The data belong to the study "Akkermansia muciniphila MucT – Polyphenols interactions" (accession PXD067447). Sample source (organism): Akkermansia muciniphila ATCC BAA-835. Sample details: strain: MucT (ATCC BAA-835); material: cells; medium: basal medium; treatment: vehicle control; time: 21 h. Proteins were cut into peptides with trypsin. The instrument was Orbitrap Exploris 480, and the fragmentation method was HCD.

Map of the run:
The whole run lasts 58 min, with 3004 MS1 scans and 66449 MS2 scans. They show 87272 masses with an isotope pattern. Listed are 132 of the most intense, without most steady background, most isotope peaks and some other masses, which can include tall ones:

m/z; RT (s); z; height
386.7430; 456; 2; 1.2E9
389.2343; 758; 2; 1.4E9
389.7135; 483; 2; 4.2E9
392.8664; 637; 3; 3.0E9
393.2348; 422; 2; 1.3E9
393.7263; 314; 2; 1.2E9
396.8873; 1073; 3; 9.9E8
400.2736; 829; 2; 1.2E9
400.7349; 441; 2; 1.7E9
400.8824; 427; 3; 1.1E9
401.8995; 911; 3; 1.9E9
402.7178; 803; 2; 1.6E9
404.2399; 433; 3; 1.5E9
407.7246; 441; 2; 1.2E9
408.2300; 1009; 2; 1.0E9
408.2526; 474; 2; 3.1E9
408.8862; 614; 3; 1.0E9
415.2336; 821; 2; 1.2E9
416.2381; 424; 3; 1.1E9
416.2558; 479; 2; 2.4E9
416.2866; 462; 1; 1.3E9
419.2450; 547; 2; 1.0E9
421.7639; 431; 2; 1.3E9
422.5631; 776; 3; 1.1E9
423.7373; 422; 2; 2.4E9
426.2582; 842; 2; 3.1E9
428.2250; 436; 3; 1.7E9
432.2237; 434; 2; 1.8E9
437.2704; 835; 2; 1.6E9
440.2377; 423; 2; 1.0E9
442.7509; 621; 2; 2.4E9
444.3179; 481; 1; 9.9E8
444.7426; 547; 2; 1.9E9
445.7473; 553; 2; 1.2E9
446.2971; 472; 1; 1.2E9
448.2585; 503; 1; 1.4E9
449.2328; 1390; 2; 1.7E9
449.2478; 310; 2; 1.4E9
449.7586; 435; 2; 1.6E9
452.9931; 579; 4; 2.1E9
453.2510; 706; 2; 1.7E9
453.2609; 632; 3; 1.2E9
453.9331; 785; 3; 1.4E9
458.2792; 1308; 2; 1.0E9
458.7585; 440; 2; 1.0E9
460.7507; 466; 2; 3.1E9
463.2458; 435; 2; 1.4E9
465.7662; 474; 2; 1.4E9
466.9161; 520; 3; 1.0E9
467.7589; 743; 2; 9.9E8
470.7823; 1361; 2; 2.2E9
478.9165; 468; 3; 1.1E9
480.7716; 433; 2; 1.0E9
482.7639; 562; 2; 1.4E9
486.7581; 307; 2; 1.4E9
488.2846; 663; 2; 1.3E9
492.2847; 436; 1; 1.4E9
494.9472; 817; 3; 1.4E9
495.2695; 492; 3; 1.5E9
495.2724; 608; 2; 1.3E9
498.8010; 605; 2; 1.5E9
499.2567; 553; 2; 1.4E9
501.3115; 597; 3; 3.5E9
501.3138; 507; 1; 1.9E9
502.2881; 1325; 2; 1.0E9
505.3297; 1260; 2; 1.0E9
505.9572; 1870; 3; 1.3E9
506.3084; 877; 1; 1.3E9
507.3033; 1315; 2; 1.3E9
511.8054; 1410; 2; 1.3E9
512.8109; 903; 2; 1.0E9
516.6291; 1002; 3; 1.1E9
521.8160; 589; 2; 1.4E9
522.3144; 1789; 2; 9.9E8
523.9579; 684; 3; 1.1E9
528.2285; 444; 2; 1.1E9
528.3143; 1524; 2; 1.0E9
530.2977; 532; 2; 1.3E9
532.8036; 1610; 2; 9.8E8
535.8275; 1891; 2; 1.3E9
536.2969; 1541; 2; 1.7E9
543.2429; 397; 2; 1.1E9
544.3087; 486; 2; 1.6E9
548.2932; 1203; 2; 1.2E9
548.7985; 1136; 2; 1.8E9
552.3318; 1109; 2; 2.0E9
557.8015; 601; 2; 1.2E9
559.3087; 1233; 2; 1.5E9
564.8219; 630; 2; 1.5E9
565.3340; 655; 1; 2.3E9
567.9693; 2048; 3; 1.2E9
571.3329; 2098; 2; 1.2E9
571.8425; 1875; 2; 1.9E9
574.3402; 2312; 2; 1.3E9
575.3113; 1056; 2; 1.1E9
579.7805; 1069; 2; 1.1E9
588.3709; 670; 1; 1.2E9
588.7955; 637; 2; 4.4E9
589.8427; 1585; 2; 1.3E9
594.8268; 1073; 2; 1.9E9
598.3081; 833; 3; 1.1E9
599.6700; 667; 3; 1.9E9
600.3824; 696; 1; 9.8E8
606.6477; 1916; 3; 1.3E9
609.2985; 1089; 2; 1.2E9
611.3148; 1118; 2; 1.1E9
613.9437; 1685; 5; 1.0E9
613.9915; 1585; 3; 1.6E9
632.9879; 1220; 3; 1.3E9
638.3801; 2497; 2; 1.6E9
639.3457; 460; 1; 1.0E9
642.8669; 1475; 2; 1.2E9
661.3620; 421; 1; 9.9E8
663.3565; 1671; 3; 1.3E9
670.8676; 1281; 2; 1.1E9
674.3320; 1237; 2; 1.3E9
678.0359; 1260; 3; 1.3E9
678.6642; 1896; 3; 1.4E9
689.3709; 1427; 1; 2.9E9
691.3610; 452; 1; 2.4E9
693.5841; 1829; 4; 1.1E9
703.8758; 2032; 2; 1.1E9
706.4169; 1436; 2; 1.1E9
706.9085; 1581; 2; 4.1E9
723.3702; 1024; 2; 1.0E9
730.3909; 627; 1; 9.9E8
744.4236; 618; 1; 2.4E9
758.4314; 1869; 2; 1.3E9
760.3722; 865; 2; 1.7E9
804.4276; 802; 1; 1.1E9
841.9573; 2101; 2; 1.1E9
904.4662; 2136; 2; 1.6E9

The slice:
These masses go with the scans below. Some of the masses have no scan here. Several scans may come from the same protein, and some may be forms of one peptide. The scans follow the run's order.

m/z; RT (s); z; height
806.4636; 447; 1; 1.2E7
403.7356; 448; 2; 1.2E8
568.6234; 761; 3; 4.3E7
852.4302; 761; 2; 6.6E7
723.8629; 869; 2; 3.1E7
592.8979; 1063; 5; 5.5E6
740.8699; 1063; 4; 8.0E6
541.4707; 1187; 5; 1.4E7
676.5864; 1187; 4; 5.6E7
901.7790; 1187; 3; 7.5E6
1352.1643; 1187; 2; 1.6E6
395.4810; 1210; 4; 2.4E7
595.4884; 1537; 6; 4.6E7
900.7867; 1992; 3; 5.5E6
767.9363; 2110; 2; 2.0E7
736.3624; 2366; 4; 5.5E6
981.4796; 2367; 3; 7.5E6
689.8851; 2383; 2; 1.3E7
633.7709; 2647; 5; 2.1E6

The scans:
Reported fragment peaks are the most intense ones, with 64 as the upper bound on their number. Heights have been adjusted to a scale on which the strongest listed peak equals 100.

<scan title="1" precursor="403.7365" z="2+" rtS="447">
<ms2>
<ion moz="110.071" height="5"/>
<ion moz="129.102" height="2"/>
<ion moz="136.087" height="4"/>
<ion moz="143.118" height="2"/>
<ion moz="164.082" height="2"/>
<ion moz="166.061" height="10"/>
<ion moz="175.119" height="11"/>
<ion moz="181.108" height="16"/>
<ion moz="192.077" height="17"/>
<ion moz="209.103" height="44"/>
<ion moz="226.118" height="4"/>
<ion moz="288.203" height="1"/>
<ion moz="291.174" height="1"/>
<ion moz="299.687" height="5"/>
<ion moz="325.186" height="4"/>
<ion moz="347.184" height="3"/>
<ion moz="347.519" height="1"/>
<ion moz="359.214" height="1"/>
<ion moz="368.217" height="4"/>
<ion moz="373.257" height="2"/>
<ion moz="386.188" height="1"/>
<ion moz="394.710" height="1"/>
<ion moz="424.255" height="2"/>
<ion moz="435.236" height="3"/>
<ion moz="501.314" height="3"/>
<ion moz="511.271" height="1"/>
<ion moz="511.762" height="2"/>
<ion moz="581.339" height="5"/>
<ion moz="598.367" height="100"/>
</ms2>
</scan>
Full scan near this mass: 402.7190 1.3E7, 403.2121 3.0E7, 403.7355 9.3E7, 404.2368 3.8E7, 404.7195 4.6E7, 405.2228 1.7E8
Interpretation: AHPQVVR
Est. probability: 99%
Competing matches: none
Interpreted peaks: 598.367 -> y5, 209.103 -> b2, 181.108 -> a2, 175.119 -> y1, 299.687 -> y5^2, 110.071 -> imm(H), 581.339 -> y5-NH3, 226.118 -> PQ internal, 325.186 -> PQV internal, 368.217 -> y6^2, 501.314 -> y4, 373.257 -> y3, 424.255 -> PQVV internal, 291.174 -> y5-NH3^2

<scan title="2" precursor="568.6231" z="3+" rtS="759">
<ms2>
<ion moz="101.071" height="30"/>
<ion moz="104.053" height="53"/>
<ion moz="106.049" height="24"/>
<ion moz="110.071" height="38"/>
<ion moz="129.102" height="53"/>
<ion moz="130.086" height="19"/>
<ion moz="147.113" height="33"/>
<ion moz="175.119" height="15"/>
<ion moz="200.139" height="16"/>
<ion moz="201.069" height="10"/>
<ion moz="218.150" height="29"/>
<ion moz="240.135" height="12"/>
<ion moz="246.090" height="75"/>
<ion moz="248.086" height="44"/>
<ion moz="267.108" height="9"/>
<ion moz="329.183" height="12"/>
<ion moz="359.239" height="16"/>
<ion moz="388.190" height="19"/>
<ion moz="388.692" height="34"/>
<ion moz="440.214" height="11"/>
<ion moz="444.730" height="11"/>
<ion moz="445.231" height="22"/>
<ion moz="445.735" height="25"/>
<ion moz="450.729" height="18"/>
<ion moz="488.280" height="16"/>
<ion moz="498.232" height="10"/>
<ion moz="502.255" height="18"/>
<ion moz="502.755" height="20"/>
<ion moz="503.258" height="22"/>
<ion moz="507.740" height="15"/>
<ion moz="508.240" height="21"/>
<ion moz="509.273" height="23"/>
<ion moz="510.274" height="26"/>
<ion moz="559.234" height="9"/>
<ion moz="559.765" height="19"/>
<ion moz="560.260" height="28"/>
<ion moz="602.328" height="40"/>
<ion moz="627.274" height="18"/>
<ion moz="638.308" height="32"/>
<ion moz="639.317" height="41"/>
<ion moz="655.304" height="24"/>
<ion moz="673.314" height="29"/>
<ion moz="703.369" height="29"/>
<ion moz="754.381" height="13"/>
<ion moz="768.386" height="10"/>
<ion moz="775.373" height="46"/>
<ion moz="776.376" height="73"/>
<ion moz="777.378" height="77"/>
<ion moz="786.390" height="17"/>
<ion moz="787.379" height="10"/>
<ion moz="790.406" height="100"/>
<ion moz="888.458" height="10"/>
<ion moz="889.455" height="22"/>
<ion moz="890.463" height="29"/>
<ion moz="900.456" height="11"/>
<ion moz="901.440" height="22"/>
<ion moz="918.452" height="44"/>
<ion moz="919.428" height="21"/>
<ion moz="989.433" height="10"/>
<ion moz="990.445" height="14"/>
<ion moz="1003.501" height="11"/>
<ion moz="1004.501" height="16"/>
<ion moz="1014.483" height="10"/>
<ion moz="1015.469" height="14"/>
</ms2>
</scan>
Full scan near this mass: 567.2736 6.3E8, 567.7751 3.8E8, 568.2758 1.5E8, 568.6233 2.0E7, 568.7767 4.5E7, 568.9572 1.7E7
Interpretation: EKAESQLQSTNEAIR
Est. probability: 99%
Competing matches: none
Interpreted peaks: 790.406 -> y7, 918.452 -> y8, 602.328 -> y5, 101.071 -> imm(Q), 673.314 -> b6, 703.369 -> y6, 655.304 -> b6-H2O, 901.440 -> y8-NH3, 450.729 -> y8-H2O^2, 786.390 -> b7, 359.239 -> y3, 488.280 -> y4, 175.119 -> y1, 240.135 -> b2-H2O, 329.183 -> b3, 900.456 -> y8-H2O, 440.214 -> b4-H2O, 768.386 -> b7-H2O
Further peaks fit a co-eluting peptide: MNIHEYQAK, charge 2, m/z 567.27; its peaks: 147.113 -> y1, 218.150 -> y2, 246.090 -> b2, 509.273 -> y4, 638.308 -> y5, 775.373 -> y6, 888.458 -> y7

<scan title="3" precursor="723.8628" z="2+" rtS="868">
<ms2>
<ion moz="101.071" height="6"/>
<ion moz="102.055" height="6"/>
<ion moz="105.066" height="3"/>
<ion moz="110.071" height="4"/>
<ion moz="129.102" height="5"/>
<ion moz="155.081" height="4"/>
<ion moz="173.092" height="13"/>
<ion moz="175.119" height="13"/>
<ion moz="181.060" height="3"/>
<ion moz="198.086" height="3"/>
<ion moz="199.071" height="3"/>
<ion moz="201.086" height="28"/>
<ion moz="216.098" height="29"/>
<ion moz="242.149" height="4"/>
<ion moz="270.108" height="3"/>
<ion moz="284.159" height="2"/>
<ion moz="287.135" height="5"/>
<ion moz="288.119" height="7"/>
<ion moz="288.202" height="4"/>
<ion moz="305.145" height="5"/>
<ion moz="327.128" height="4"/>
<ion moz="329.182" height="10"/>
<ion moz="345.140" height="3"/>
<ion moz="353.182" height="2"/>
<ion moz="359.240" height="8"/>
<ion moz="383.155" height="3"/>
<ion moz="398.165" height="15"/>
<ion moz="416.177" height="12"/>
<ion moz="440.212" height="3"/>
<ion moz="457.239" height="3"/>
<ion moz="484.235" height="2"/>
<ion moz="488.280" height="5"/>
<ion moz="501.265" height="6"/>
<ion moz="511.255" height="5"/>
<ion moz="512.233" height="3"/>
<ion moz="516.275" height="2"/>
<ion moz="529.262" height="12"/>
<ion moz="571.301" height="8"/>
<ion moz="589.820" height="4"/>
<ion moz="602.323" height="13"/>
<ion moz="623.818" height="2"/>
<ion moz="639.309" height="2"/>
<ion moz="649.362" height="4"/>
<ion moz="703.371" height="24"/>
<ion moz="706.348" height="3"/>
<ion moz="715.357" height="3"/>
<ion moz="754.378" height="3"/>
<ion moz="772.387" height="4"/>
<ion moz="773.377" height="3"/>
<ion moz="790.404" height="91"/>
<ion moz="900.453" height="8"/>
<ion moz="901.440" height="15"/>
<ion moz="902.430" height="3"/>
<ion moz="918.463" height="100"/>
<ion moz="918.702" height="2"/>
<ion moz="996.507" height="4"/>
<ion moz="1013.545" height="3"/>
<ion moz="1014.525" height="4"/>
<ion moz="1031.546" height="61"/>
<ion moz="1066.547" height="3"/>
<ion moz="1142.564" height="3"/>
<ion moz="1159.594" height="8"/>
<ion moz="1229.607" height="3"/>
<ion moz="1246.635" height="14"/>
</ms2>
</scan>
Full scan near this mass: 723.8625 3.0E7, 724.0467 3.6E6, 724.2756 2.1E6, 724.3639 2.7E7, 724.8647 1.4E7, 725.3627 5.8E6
Compared with scan 2, the neutral mass is about 257.14 Da lighter. Shared peaks include that scan's y1, y3, y4, y5, y6, y7 and y8. Moved by the same mass: that scan's b6 to 416.177 (b4 here), b7 to 529.262 (b5 here).
Interpretation: AESQLQSTNEAIR
Est. probability: 99%
Competing matches: none
Interpreted peaks: 918.463 -> y8, 790.404 -> y7, 1031.546 -> y9, 216.098 -> SQ internal, 201.086 -> b2, 703.371 -> y6, 901.440 -> y8-NH3, 398.165 -> b4-H2O, 1246.635 -> y11, 173.092 -> a2, 175.119 -> y1, 602.323 -> y5, 529.262 -> b5, 416.177 -> b4, 329.182 -> SQL internal, 900.453 -> y8-H2O, 359.240 -> y3, 571.301 -> y10-H2O^2, 1159.594 -> y10, 288.119 -> b3, 501.265 -> a5, 101.071 -> imm(Q), 102.055 -> imm(E), 511.255 -> b5-H2O, 488.280 -> y4, 288.202 -> y2, 242.149 -> QL internal, 1014.525 -> y9-NH3, 327.128 -> ESQ-H2O internal, 772.387 -> y7-H2O, 270.108 -> b3-H2O, 512.233 -> b5-NH3, 457.239 -> SQLQ internal, 345.140 -> ESQ internal, 198.086 -> SQ-H2O internal, 1229.607 -> y11-NH3, 773.377 -> y7-NH3, 639.309 -> b6-H2O, 516.275 -> y9^2, 623.818 -> y11^2

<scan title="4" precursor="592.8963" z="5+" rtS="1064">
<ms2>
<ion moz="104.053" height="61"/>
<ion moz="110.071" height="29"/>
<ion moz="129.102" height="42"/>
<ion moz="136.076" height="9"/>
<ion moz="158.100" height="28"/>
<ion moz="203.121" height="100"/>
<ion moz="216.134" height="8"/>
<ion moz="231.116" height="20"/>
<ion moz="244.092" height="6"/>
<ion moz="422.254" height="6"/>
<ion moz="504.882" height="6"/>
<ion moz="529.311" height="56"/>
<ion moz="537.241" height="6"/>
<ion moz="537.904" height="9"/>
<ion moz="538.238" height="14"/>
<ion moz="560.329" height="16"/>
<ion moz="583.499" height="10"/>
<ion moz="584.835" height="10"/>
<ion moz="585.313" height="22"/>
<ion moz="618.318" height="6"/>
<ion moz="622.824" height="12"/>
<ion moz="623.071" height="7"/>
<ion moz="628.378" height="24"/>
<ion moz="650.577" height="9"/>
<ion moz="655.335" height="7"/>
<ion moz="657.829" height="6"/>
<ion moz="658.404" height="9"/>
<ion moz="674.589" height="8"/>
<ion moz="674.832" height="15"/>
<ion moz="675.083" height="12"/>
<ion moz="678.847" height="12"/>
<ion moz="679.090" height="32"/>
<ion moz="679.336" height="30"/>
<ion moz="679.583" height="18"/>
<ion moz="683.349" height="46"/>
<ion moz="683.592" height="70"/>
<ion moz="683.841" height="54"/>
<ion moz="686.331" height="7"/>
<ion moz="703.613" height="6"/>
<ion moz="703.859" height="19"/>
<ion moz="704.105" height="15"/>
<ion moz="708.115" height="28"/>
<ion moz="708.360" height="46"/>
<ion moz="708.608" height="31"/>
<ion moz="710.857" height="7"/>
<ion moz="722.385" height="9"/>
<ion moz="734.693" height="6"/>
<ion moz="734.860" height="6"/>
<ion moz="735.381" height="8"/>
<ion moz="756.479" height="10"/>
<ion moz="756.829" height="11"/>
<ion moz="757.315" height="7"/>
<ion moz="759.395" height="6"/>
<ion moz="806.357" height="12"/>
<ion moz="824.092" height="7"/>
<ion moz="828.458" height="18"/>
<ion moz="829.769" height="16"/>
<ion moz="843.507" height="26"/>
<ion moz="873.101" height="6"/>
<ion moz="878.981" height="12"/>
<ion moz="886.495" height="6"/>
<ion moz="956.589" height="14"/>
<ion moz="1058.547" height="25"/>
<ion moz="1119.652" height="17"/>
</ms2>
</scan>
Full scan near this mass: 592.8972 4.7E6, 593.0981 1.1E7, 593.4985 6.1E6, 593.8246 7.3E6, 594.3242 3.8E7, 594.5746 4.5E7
Interpretation: MVNEGHEVGNHTWNHVYLSKVPREK
Est. probability: 90%
Competing matches: none
Interpreted peaks: 203.121 -> a2, 104.053 -> imm(M), 529.311 -> y4, 129.102 -> y1-H2O, 110.071 -> imm(H), 843.507 -> y7, 628.378 -> y5, 231.116 -> b2, 828.458 -> y13^2, 1119.652 -> y9, 560.329 -> y9^2, 829.769 -> y21^3, 956.589 -> y8, 878.981 -> y14^2, 756.479 -> y6, 136.076 -> imm(Y), 422.254 -> y7^2

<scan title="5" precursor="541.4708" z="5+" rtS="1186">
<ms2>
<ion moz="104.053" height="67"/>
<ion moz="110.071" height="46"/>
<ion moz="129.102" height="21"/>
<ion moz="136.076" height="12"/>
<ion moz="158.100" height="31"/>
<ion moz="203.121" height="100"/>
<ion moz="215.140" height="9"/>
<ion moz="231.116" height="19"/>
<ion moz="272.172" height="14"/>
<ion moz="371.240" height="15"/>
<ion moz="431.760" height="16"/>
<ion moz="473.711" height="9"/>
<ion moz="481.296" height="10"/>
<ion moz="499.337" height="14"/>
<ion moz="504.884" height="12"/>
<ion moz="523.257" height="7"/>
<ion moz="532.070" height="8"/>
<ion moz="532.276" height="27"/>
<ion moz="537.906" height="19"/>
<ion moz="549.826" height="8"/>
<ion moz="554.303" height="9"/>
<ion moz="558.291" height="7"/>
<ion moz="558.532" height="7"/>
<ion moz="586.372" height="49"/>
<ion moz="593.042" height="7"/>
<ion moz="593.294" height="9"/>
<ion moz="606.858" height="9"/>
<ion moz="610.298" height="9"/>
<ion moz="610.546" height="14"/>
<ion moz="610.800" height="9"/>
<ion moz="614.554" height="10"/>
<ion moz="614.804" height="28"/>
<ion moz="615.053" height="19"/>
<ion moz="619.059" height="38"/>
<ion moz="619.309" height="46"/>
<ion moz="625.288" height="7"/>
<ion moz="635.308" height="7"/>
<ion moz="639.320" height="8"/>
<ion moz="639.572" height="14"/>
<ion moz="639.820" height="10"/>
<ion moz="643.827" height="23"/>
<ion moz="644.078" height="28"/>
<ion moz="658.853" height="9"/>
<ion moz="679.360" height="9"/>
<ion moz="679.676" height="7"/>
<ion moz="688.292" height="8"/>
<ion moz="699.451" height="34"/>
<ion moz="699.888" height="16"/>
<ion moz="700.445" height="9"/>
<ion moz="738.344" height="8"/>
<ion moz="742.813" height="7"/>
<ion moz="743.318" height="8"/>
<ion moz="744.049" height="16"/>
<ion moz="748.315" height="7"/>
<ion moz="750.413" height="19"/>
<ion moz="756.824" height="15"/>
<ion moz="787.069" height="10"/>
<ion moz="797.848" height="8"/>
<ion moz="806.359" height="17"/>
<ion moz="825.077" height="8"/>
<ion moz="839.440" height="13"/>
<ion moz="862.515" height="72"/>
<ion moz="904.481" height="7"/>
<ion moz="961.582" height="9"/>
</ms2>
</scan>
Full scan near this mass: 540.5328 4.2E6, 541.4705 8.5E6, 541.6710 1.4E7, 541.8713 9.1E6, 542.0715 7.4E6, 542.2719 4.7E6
Compared with scan 4, this peptide measures about 257.13 Da lighter. The peaks in common include that scan's b2. Moved by the same mass, divided by the ion's charge: scan 4's y7 to 586.372 (y5 here), y8 to 699.451 (y6 here), y9 to 862.515 (y7 here), y9^2 to 431.760 (y7^2 here), y13^2 to 699.888 (y11^2 here).
Interpretation: MVNEGHEVGNHTWNHVYLSKVPR
Est. probability: 99%
Competing matches: none
Interpreted peaks: 203.121 -> a2, 862.515 -> y7, 104.053 -> imm(M), 586.372 -> y5, 110.071 -> imm(H), 699.451 -> y6, 231.116 -> b2, 750.413 -> y12^2, 699.888 -> y11^2, 744.049 -> y19^3, 431.760 -> y7^2, 371.240 -> y3, 499.337 -> y4, 272.172 -> y2, 136.076 -> imm(Y), 787.069 -> y20^3, 481.296 -> y8^2, 961.582 -> y8, 679.360 -> y17^3, 606.858 -> y10^2, 549.826 -> y9^2, 825.077 -> y21^3, 904.481 -> y15^2

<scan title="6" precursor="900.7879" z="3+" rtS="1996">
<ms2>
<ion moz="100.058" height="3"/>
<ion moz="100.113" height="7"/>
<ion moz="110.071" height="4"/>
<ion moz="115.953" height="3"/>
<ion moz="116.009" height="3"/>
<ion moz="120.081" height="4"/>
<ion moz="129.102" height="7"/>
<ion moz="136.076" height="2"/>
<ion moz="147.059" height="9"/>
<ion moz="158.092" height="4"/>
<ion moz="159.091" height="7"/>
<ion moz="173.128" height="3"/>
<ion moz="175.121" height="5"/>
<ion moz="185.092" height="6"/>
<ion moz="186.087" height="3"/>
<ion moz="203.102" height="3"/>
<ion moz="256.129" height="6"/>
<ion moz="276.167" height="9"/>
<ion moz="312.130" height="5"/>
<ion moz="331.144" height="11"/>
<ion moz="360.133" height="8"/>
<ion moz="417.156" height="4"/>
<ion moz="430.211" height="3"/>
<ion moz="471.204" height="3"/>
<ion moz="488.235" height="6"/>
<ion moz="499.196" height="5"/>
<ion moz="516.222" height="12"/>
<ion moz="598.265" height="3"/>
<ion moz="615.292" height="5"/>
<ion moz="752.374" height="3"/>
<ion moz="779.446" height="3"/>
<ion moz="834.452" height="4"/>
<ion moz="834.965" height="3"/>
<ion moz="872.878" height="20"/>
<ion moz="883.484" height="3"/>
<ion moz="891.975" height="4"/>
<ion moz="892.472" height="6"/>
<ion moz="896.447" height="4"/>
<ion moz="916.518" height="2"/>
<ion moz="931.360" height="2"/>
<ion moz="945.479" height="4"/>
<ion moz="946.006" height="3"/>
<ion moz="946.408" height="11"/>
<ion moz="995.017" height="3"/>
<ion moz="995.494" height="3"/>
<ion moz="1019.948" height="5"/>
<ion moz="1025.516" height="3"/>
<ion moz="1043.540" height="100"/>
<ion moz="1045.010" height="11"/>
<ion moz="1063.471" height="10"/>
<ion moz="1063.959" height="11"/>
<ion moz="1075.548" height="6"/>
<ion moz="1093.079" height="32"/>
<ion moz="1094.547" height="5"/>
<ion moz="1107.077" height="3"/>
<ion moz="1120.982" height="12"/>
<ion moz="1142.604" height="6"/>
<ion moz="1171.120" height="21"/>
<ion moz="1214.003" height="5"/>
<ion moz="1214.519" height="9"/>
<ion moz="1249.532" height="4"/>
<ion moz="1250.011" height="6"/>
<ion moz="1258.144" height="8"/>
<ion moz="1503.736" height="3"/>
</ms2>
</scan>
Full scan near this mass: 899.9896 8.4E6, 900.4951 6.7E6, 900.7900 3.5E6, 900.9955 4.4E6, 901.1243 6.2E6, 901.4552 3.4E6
Interpretation: NAC(+71.04)GVVPVVMRPPGGYTNAGVASWAR
Est. probability: 40%
Competing matches: something else - 60%
Interpreted peaks: 1043.540 -> y20^2, 1093.079 -> y21^2, 1171.120 -> y23^2, 516.222 -> b5, 331.144 -> C(+71.04)GV internal, 1258.144 -> y24^2, 360.133 -> b3, 159.091 -> imm(W), 1142.604 -> y22^2, 892.472 -> b9-H2O, 615.292 -> b6, 175.121 -> y1, 499.196 -> b5-NH3, 158.092 -> a2, 945.479 -> y18^2, 417.156 -> b4, 186.087 -> b2, 430.211 -> C(+71.04)GVV internal, 598.265 -> b6-NH3, 1503.736 -> y15, 752.374 -> y15^2, 995.017 -> y19^2, 136.076 -> imm(Y)

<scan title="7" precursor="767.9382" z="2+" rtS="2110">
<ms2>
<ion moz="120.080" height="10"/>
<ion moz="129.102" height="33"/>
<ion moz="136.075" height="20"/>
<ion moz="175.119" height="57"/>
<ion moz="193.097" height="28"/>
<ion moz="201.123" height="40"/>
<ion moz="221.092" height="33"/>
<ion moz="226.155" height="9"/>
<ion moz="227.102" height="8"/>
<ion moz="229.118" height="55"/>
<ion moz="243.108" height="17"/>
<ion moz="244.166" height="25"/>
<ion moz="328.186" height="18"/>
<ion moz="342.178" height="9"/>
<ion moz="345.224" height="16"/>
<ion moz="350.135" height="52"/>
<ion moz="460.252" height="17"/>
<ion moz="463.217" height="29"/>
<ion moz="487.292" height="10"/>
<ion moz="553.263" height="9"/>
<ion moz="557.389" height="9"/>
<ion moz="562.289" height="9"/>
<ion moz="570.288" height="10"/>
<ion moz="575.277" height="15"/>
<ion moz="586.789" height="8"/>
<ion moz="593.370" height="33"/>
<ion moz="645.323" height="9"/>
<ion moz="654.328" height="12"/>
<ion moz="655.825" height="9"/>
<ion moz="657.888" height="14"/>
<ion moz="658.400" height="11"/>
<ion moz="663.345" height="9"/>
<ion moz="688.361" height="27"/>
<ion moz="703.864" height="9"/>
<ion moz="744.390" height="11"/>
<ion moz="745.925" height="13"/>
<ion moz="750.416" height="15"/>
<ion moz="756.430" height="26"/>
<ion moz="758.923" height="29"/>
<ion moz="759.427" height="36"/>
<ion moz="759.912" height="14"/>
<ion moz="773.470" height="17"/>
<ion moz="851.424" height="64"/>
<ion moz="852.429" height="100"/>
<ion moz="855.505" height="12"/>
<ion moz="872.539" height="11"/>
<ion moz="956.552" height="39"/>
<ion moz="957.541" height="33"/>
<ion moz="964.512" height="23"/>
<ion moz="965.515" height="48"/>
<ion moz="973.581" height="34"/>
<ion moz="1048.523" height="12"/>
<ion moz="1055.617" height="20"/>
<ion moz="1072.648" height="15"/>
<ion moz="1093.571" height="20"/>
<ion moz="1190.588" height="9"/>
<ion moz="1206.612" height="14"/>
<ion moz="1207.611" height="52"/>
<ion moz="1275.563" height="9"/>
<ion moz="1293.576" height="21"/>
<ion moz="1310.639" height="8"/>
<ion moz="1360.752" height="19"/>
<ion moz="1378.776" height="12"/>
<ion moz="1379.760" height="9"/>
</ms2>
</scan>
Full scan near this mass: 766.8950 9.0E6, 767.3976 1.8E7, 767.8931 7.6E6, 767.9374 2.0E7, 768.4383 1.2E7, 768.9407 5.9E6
Interpretation: GYELVTVSELIRR
Est. probability: 90%
Competing matches: none
Interpreted peaks: 175.119 -> y1, 350.135 -> b3, 201.123 -> VT internal, 956.552 -> y8-NH3, 759.427 -> parent-NH3^2, 973.581 -> y8, 593.370 -> y10^2, 221.092 -> b2, 463.217 -> b4, 758.923 -> parent-H2O^2, 193.097 -> a2, 756.430 -> y6-NH3, 136.075 -> imm(Y), 1055.617 -> y9-NH3, 1360.752 -> b12, 773.470 -> y6, 1072.648 -> y9, 657.888 -> y11^2, 855.505 -> y7-NH3, 872.539 -> y7, 744.390 -> b7-H2O, 487.292 -> y8^2, 663.345 -> b6, 562.289 -> b5, 645.323 -> b6-H2O, 557.389 -> y4

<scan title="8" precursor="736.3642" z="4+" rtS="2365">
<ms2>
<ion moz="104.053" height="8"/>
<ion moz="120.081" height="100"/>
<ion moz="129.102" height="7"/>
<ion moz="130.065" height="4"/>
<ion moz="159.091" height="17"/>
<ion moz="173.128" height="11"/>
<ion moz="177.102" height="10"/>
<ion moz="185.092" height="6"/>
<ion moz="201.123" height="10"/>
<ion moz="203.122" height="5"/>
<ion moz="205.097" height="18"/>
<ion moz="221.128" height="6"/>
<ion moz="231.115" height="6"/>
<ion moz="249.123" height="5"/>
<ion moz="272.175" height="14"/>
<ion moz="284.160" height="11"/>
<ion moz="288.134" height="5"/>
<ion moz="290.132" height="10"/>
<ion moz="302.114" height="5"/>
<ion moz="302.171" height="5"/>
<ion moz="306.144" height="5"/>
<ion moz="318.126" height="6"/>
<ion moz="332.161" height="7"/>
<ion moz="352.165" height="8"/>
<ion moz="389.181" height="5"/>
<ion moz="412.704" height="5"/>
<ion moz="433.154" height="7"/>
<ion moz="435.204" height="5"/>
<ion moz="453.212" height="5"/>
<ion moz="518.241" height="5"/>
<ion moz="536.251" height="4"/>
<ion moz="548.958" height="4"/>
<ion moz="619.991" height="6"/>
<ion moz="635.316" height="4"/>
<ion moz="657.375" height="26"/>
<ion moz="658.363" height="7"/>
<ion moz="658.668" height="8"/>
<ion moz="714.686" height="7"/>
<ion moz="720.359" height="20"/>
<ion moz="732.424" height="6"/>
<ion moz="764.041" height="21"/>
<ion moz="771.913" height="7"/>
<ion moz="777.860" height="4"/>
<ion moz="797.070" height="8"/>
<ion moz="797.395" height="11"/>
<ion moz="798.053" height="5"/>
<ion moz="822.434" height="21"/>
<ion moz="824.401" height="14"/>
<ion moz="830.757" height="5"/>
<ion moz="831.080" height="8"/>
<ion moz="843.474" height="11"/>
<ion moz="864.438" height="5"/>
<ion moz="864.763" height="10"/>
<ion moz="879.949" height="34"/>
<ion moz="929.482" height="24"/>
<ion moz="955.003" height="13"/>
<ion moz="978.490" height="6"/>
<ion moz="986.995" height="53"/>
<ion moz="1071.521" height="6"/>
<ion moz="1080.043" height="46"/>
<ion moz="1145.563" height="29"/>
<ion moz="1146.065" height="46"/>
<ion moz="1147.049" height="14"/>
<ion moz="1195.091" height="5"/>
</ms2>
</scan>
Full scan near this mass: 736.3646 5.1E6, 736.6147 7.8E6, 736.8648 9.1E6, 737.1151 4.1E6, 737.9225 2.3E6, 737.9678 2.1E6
Interpretation: FGFTTVMWDVDTNDWRKPGSSVVAAR
Est. probability: 99%
Competing matches: none
Interpreted peaks: 120.081 -> imm(F), 986.995 -> y18^2, 1080.043 -> y19^2, 1146.065 -> y20^2+i, 879.949 -> y16^2, 1145.563 -> y20^2, 657.375 -> y12^2, 929.482 -> y17^2, 822.434 -> y15^2, 764.041 -> y20^3, 720.359 -> y19^3, 205.097 -> b2, 159.091 -> imm(W), 173.128 -> TV-CO internal, 284.160 -> TTV-H2O internal, 843.474 -> y9, 177.102 -> a2, 290.132 -> MW-CO internal, 201.123 -> TV internal, 104.053 -> imm(M), 797.070 -> y21^3, 352.165 -> b3, 771.913 -> y14^2, 332.161 -> TVM internal, 433.154 -> MWD internal, 231.115 -> VM internal, 318.126 -> MW internal, 619.991 -> y17^3, 1071.521 -> y19-NH3^2, 978.490 -> y18-NH3^2, 221.128 -> FT-CO internal, 518.241 -> TVMW internal, 302.114 -> WD internal, 249.123 -> FT internal, 435.204 -> b4-H2O, 1195.091 -> y21^2, 203.122 -> VM-CO internal, 453.212 -> b4, 864.438 -> y23^3, 302.171 -> TTV internal, 306.144 -> GFT internal, 830.757 -> y22^3, 288.134 -> GFT-H2O internal, 536.251 -> b5-H2O, 635.316 -> b6-H2O

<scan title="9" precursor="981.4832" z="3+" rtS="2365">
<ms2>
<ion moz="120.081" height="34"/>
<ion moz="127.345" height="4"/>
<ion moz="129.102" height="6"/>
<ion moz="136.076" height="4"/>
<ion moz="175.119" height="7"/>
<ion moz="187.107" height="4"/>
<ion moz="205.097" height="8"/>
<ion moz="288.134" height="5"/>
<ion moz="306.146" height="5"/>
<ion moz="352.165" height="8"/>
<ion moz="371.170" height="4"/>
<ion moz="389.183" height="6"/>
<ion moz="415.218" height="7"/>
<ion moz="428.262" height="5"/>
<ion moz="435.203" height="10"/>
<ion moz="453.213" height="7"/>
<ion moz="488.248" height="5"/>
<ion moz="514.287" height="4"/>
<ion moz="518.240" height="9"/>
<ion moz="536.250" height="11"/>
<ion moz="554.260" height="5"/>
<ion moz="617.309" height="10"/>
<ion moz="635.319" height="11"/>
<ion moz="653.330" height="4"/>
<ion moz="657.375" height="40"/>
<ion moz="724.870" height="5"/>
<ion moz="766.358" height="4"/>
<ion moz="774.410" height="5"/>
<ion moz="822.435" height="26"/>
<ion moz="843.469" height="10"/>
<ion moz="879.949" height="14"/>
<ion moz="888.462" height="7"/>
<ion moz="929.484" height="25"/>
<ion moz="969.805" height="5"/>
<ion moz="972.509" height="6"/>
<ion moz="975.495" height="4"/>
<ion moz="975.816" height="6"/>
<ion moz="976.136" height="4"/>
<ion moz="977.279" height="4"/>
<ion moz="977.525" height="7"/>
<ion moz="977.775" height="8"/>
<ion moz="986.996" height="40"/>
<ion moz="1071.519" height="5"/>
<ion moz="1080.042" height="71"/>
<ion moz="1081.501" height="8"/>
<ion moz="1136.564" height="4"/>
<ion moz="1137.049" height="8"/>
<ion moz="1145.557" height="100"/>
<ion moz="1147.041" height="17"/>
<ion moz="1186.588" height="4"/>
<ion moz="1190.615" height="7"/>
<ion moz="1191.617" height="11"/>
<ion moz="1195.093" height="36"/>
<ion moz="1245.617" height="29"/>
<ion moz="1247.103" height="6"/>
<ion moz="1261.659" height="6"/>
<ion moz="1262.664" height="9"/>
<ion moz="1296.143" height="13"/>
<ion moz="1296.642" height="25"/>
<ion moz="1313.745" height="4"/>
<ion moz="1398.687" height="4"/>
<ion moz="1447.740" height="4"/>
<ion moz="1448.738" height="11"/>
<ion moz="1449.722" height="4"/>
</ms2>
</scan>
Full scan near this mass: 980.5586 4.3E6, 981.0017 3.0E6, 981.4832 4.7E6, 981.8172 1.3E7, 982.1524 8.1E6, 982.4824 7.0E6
Same neutral mass as scan 8, in a different charge state and at about the same time. The peaks in common include scan 8's y12^2, y15^2, y16^2, y17^2, y18^2, y19^2, y20^2 and y21^2.
Interpretation: FGFTTVMWDVDTNDWRKPGSSVVAAR
Est. probability: 99%
Competing matches: none
Interpreted peaks: 1145.557 -> y20^2, 1080.042 -> y19^2, 657.375 -> y12^2, 986.996 -> y18^2, 1195.093 -> y21^2, 120.081 -> imm(F), 1245.617 -> y22^2, 822.435 -> y15^2, 929.484 -> y17^2, 1296.642 -> y23^2+i, 879.949 -> y16^2, 1296.143 -> y23^2, 635.319 -> b6-H2O, 536.250 -> b5-H2O, 843.469 -> y9, 435.203 -> b4-H2O, 518.240 -> TVMW internal, 205.097 -> b2, 1137.049 -> y20-NH3^2, 352.165 -> b3, 175.119 -> y1, 453.213 -> b4, 1071.519 -> y19-NH3^2, 554.260 -> b5, 306.146 -> GFT internal, 288.134 -> GFT-H2O internal, 766.358 -> b7-H2O, 1186.588 -> y21-NH3^2, 653.330 -> b6, 1313.745 -> y12
Further peaks fit a co-eluting peptide: SVLDVWAGETEKFAPGVR, charge 2, m/z 981.01; its peaks: 187.107 -> b2, 415.218 -> b4, 428.262 -> y4, 514.287 -> b5, 1190.615 -> y11, 1261.659 -> y12, 1447.740 -> y13

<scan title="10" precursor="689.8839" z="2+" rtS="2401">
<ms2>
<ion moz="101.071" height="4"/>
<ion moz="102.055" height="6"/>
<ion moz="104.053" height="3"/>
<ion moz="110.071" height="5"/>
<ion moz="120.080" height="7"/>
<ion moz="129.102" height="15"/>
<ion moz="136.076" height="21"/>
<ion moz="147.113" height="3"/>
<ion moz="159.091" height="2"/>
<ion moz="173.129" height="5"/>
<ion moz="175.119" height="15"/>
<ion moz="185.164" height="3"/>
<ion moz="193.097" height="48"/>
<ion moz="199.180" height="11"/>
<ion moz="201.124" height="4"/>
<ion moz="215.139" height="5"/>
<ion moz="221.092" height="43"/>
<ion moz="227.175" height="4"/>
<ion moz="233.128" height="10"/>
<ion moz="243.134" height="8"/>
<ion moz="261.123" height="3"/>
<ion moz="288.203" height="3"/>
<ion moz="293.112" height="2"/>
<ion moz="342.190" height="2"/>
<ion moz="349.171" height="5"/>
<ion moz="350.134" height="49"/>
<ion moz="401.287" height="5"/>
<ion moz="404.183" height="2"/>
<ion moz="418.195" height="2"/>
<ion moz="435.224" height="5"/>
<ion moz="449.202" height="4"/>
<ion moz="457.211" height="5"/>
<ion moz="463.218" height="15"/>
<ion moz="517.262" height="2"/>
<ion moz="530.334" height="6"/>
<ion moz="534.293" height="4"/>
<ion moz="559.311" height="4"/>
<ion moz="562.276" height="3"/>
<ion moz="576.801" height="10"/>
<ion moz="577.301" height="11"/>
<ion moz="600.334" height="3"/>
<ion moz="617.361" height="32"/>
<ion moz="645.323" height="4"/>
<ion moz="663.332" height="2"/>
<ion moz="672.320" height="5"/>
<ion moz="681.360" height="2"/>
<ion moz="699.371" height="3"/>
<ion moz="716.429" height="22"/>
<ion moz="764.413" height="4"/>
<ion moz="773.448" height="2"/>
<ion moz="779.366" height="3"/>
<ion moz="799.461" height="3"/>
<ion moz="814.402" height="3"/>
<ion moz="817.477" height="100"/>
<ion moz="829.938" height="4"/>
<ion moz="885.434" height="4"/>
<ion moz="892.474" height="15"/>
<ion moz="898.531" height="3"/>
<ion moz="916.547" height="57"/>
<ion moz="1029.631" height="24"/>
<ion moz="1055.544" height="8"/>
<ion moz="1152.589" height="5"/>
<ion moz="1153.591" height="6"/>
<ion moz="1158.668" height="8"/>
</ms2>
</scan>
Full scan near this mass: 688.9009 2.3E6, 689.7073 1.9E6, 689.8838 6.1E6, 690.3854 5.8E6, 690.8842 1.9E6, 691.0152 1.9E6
Compared with scan 7, the neutral mass is about 156.11 Da lighter. The peaks in common include scan 7's b2, b3, b4, b6 and y1. Shifted by that mass: that scan's y4 to 401.287 (y3 here), y6 to 617.361 (y5 here), y7 to 716.429 (y6 here), y8 to 817.477 (y7 here), y9 to 916.547 (y8 here).
Interpretation: GYELVTVSELIR
Est. probability: 99%
Competing matches: none
Interpreted peaks: 817.477 -> y7, 916.547 -> y8, 350.134 -> b3, 193.097 -> a2, 221.092 -> b2, 617.361 -> y5, 1029.631 -> y9, 716.429 -> y6, 136.076 -> imm(Y), 175.119 -> y1, 463.218 -> b4, 243.134 -> EL internal, 1158.668 -> y10, 530.334 -> y4, 102.055 -> imm(E), 401.287 -> y3, 173.129 -> VT-CO internal, 215.139 -> EL-CO internal, 435.224 -> a4, 645.323 -> b6-H2O, 201.124 -> VT internal, 288.203 -> y2, 600.334 -> y5-NH3, 799.461 -> y7-H2O, 898.531 -> y8-H2O, 293.112 -> YE internal, 663.332 -> b6
Further peaks fit a co-eluting peptide: LLPYGAFVELEK, charge 2, m/z 689.89; its peaks: 147.113 -> y1, 227.175 -> b2, 764.413 -> y6, 892.474 -> y8, 1055.544 -> y9, 1152.589 -> y10

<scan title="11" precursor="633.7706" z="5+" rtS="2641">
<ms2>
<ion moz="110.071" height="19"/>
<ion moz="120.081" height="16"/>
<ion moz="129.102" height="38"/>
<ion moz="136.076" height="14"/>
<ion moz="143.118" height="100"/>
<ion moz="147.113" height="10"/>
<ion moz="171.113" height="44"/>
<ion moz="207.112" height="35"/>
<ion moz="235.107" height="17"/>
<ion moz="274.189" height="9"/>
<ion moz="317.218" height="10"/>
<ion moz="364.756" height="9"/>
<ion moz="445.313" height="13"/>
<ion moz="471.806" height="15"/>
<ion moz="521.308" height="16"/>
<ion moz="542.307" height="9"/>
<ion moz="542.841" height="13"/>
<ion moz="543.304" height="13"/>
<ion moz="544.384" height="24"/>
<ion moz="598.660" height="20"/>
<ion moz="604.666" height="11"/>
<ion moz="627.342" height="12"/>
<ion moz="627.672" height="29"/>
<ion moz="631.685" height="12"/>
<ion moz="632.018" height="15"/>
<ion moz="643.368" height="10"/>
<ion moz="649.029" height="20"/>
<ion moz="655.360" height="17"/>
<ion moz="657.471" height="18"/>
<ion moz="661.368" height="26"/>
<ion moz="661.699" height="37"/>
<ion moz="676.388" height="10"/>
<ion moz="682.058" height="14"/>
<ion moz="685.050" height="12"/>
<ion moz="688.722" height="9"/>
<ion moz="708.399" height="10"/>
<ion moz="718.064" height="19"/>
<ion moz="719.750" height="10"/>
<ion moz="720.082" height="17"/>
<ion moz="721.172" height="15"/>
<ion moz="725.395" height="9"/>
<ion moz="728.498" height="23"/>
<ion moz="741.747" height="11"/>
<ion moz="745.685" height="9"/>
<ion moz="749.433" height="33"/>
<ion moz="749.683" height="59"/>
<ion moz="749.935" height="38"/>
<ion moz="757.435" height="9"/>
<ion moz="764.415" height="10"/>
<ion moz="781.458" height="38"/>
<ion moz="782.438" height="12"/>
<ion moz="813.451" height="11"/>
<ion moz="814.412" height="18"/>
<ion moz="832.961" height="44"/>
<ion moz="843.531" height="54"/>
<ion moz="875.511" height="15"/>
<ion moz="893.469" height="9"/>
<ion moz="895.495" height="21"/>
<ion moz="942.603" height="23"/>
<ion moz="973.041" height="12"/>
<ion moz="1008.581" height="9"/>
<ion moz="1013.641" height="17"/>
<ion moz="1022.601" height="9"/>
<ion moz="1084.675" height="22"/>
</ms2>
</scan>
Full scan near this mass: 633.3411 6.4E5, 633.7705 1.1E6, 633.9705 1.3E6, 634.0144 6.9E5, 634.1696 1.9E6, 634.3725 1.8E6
Interpretation: AVNGAKPGSIILVHDIHASTVAAVDAIVKGLK
Est. probability: 99%
Competing matches: none
Interpreted peaks: 143.118 -> a2, 843.531 -> y8, 171.113 -> b2, 129.102 -> y1-H2O, 781.458 -> y16-H2O^2, 661.699 -> b20^3+i, 627.672 -> b19^3, 661.368 -> b20^3, 544.384 -> y5, 942.603 -> y9, 728.498 -> y7, 1084.675 -> y11, 895.495 -> b10, 649.029 -> y19^3, 110.071 -> imm(H), 718.064 -> b22^3, 657.471 -> y6, 1013.641 -> y10, 720.082 -> y21^3+i, 471.806 -> y9^2, 875.511 -> y26^3, 682.058 -> y20^3, 542.841 -> y11^2, 445.313 -> y4, 973.041 -> y19^2, 741.747 -> b23^3, 719.750 -> y21^3, 317.218 -> y3, 147.113 -> y1, 764.415 -> b9-H2O, 1008.581 -> b11, 364.756 -> y7^2, 1022.601 -> y20^2, 757.435 -> y22^3

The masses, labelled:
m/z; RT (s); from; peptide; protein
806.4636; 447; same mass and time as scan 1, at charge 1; AHPQVVR; Polysaccharide deacetylase (B2UL49)
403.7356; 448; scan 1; AHPQVVR; Polysaccharide deacetylase (B2UL49)
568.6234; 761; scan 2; EKAESQLQSTNEAIR; Polysaccharide deacetylase (B2UL49)
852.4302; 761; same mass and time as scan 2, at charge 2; EKAESQLQSTNEAIR; Polysaccharide deacetylase (B2UL49)
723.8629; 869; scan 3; AESQLQSTNEAIR; Polysaccharide deacetylase (B2UL49)
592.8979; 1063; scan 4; MVNEGHEVGNHTWNHVYLSKVPREK; Polysaccharide deacetylase (B2UL49)
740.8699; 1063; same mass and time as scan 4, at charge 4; MVNEGHEVGNHTWNHVYLSKVPREK; Polysaccharide deacetylase (B2UL49)
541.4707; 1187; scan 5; MVNEGHEVGNHTWNHVYLSKVPR; Polysaccharide deacetylase (B2UL49)
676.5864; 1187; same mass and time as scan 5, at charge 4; MVNEGHEVGNHTWNHVYLSKVPR; Polysaccharide deacetylase (B2UL49)
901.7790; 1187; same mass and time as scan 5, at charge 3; MVNEGHEVGNHTWNHVYLSKVPR; Polysaccharide deacetylase (B2UL49)
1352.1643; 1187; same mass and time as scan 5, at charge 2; MVNEGHEVGNHTWNHVYLSKVPR; Polysaccharide deacetylase (B2UL49)
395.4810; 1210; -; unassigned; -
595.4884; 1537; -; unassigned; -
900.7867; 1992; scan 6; NAC(+71.04)GVVPVVMRPPGGYTNAGVASWAR (only a guess); Polysaccharide deacetylase (B2UL49), if the peptide is right
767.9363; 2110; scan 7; GYELVTVSELIRR; Polysaccharide deacetylase (B2UL49)
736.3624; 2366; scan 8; FGFTTVMWDVDTNDWRKPGSSVVAAR; Polysaccharide deacetylase (B2UL49)
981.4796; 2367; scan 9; FGFTTVMWDVDTNDWRKPGSSVVAAR; Polysaccharide deacetylase (B2UL49)
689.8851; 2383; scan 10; GYELVTVSELIR; Polysaccharide deacetylase (B2UL49)
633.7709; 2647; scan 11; AVNGAKPGSIILVHDIHASTVAAVDAIVKGLK; Polysaccharide deacetylase (B2UL49)

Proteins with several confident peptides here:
- Scans 1, 2, 3, 4, 5, 7, 8, 9, 10 and 11: 9 peptides of Polysaccharide deacetylase (Amuc_1500, B2UL49). These scans cover residues 129-135, 137-174, 203-260 and 263-275 of its 320 residues. Scan 6 may belong here too.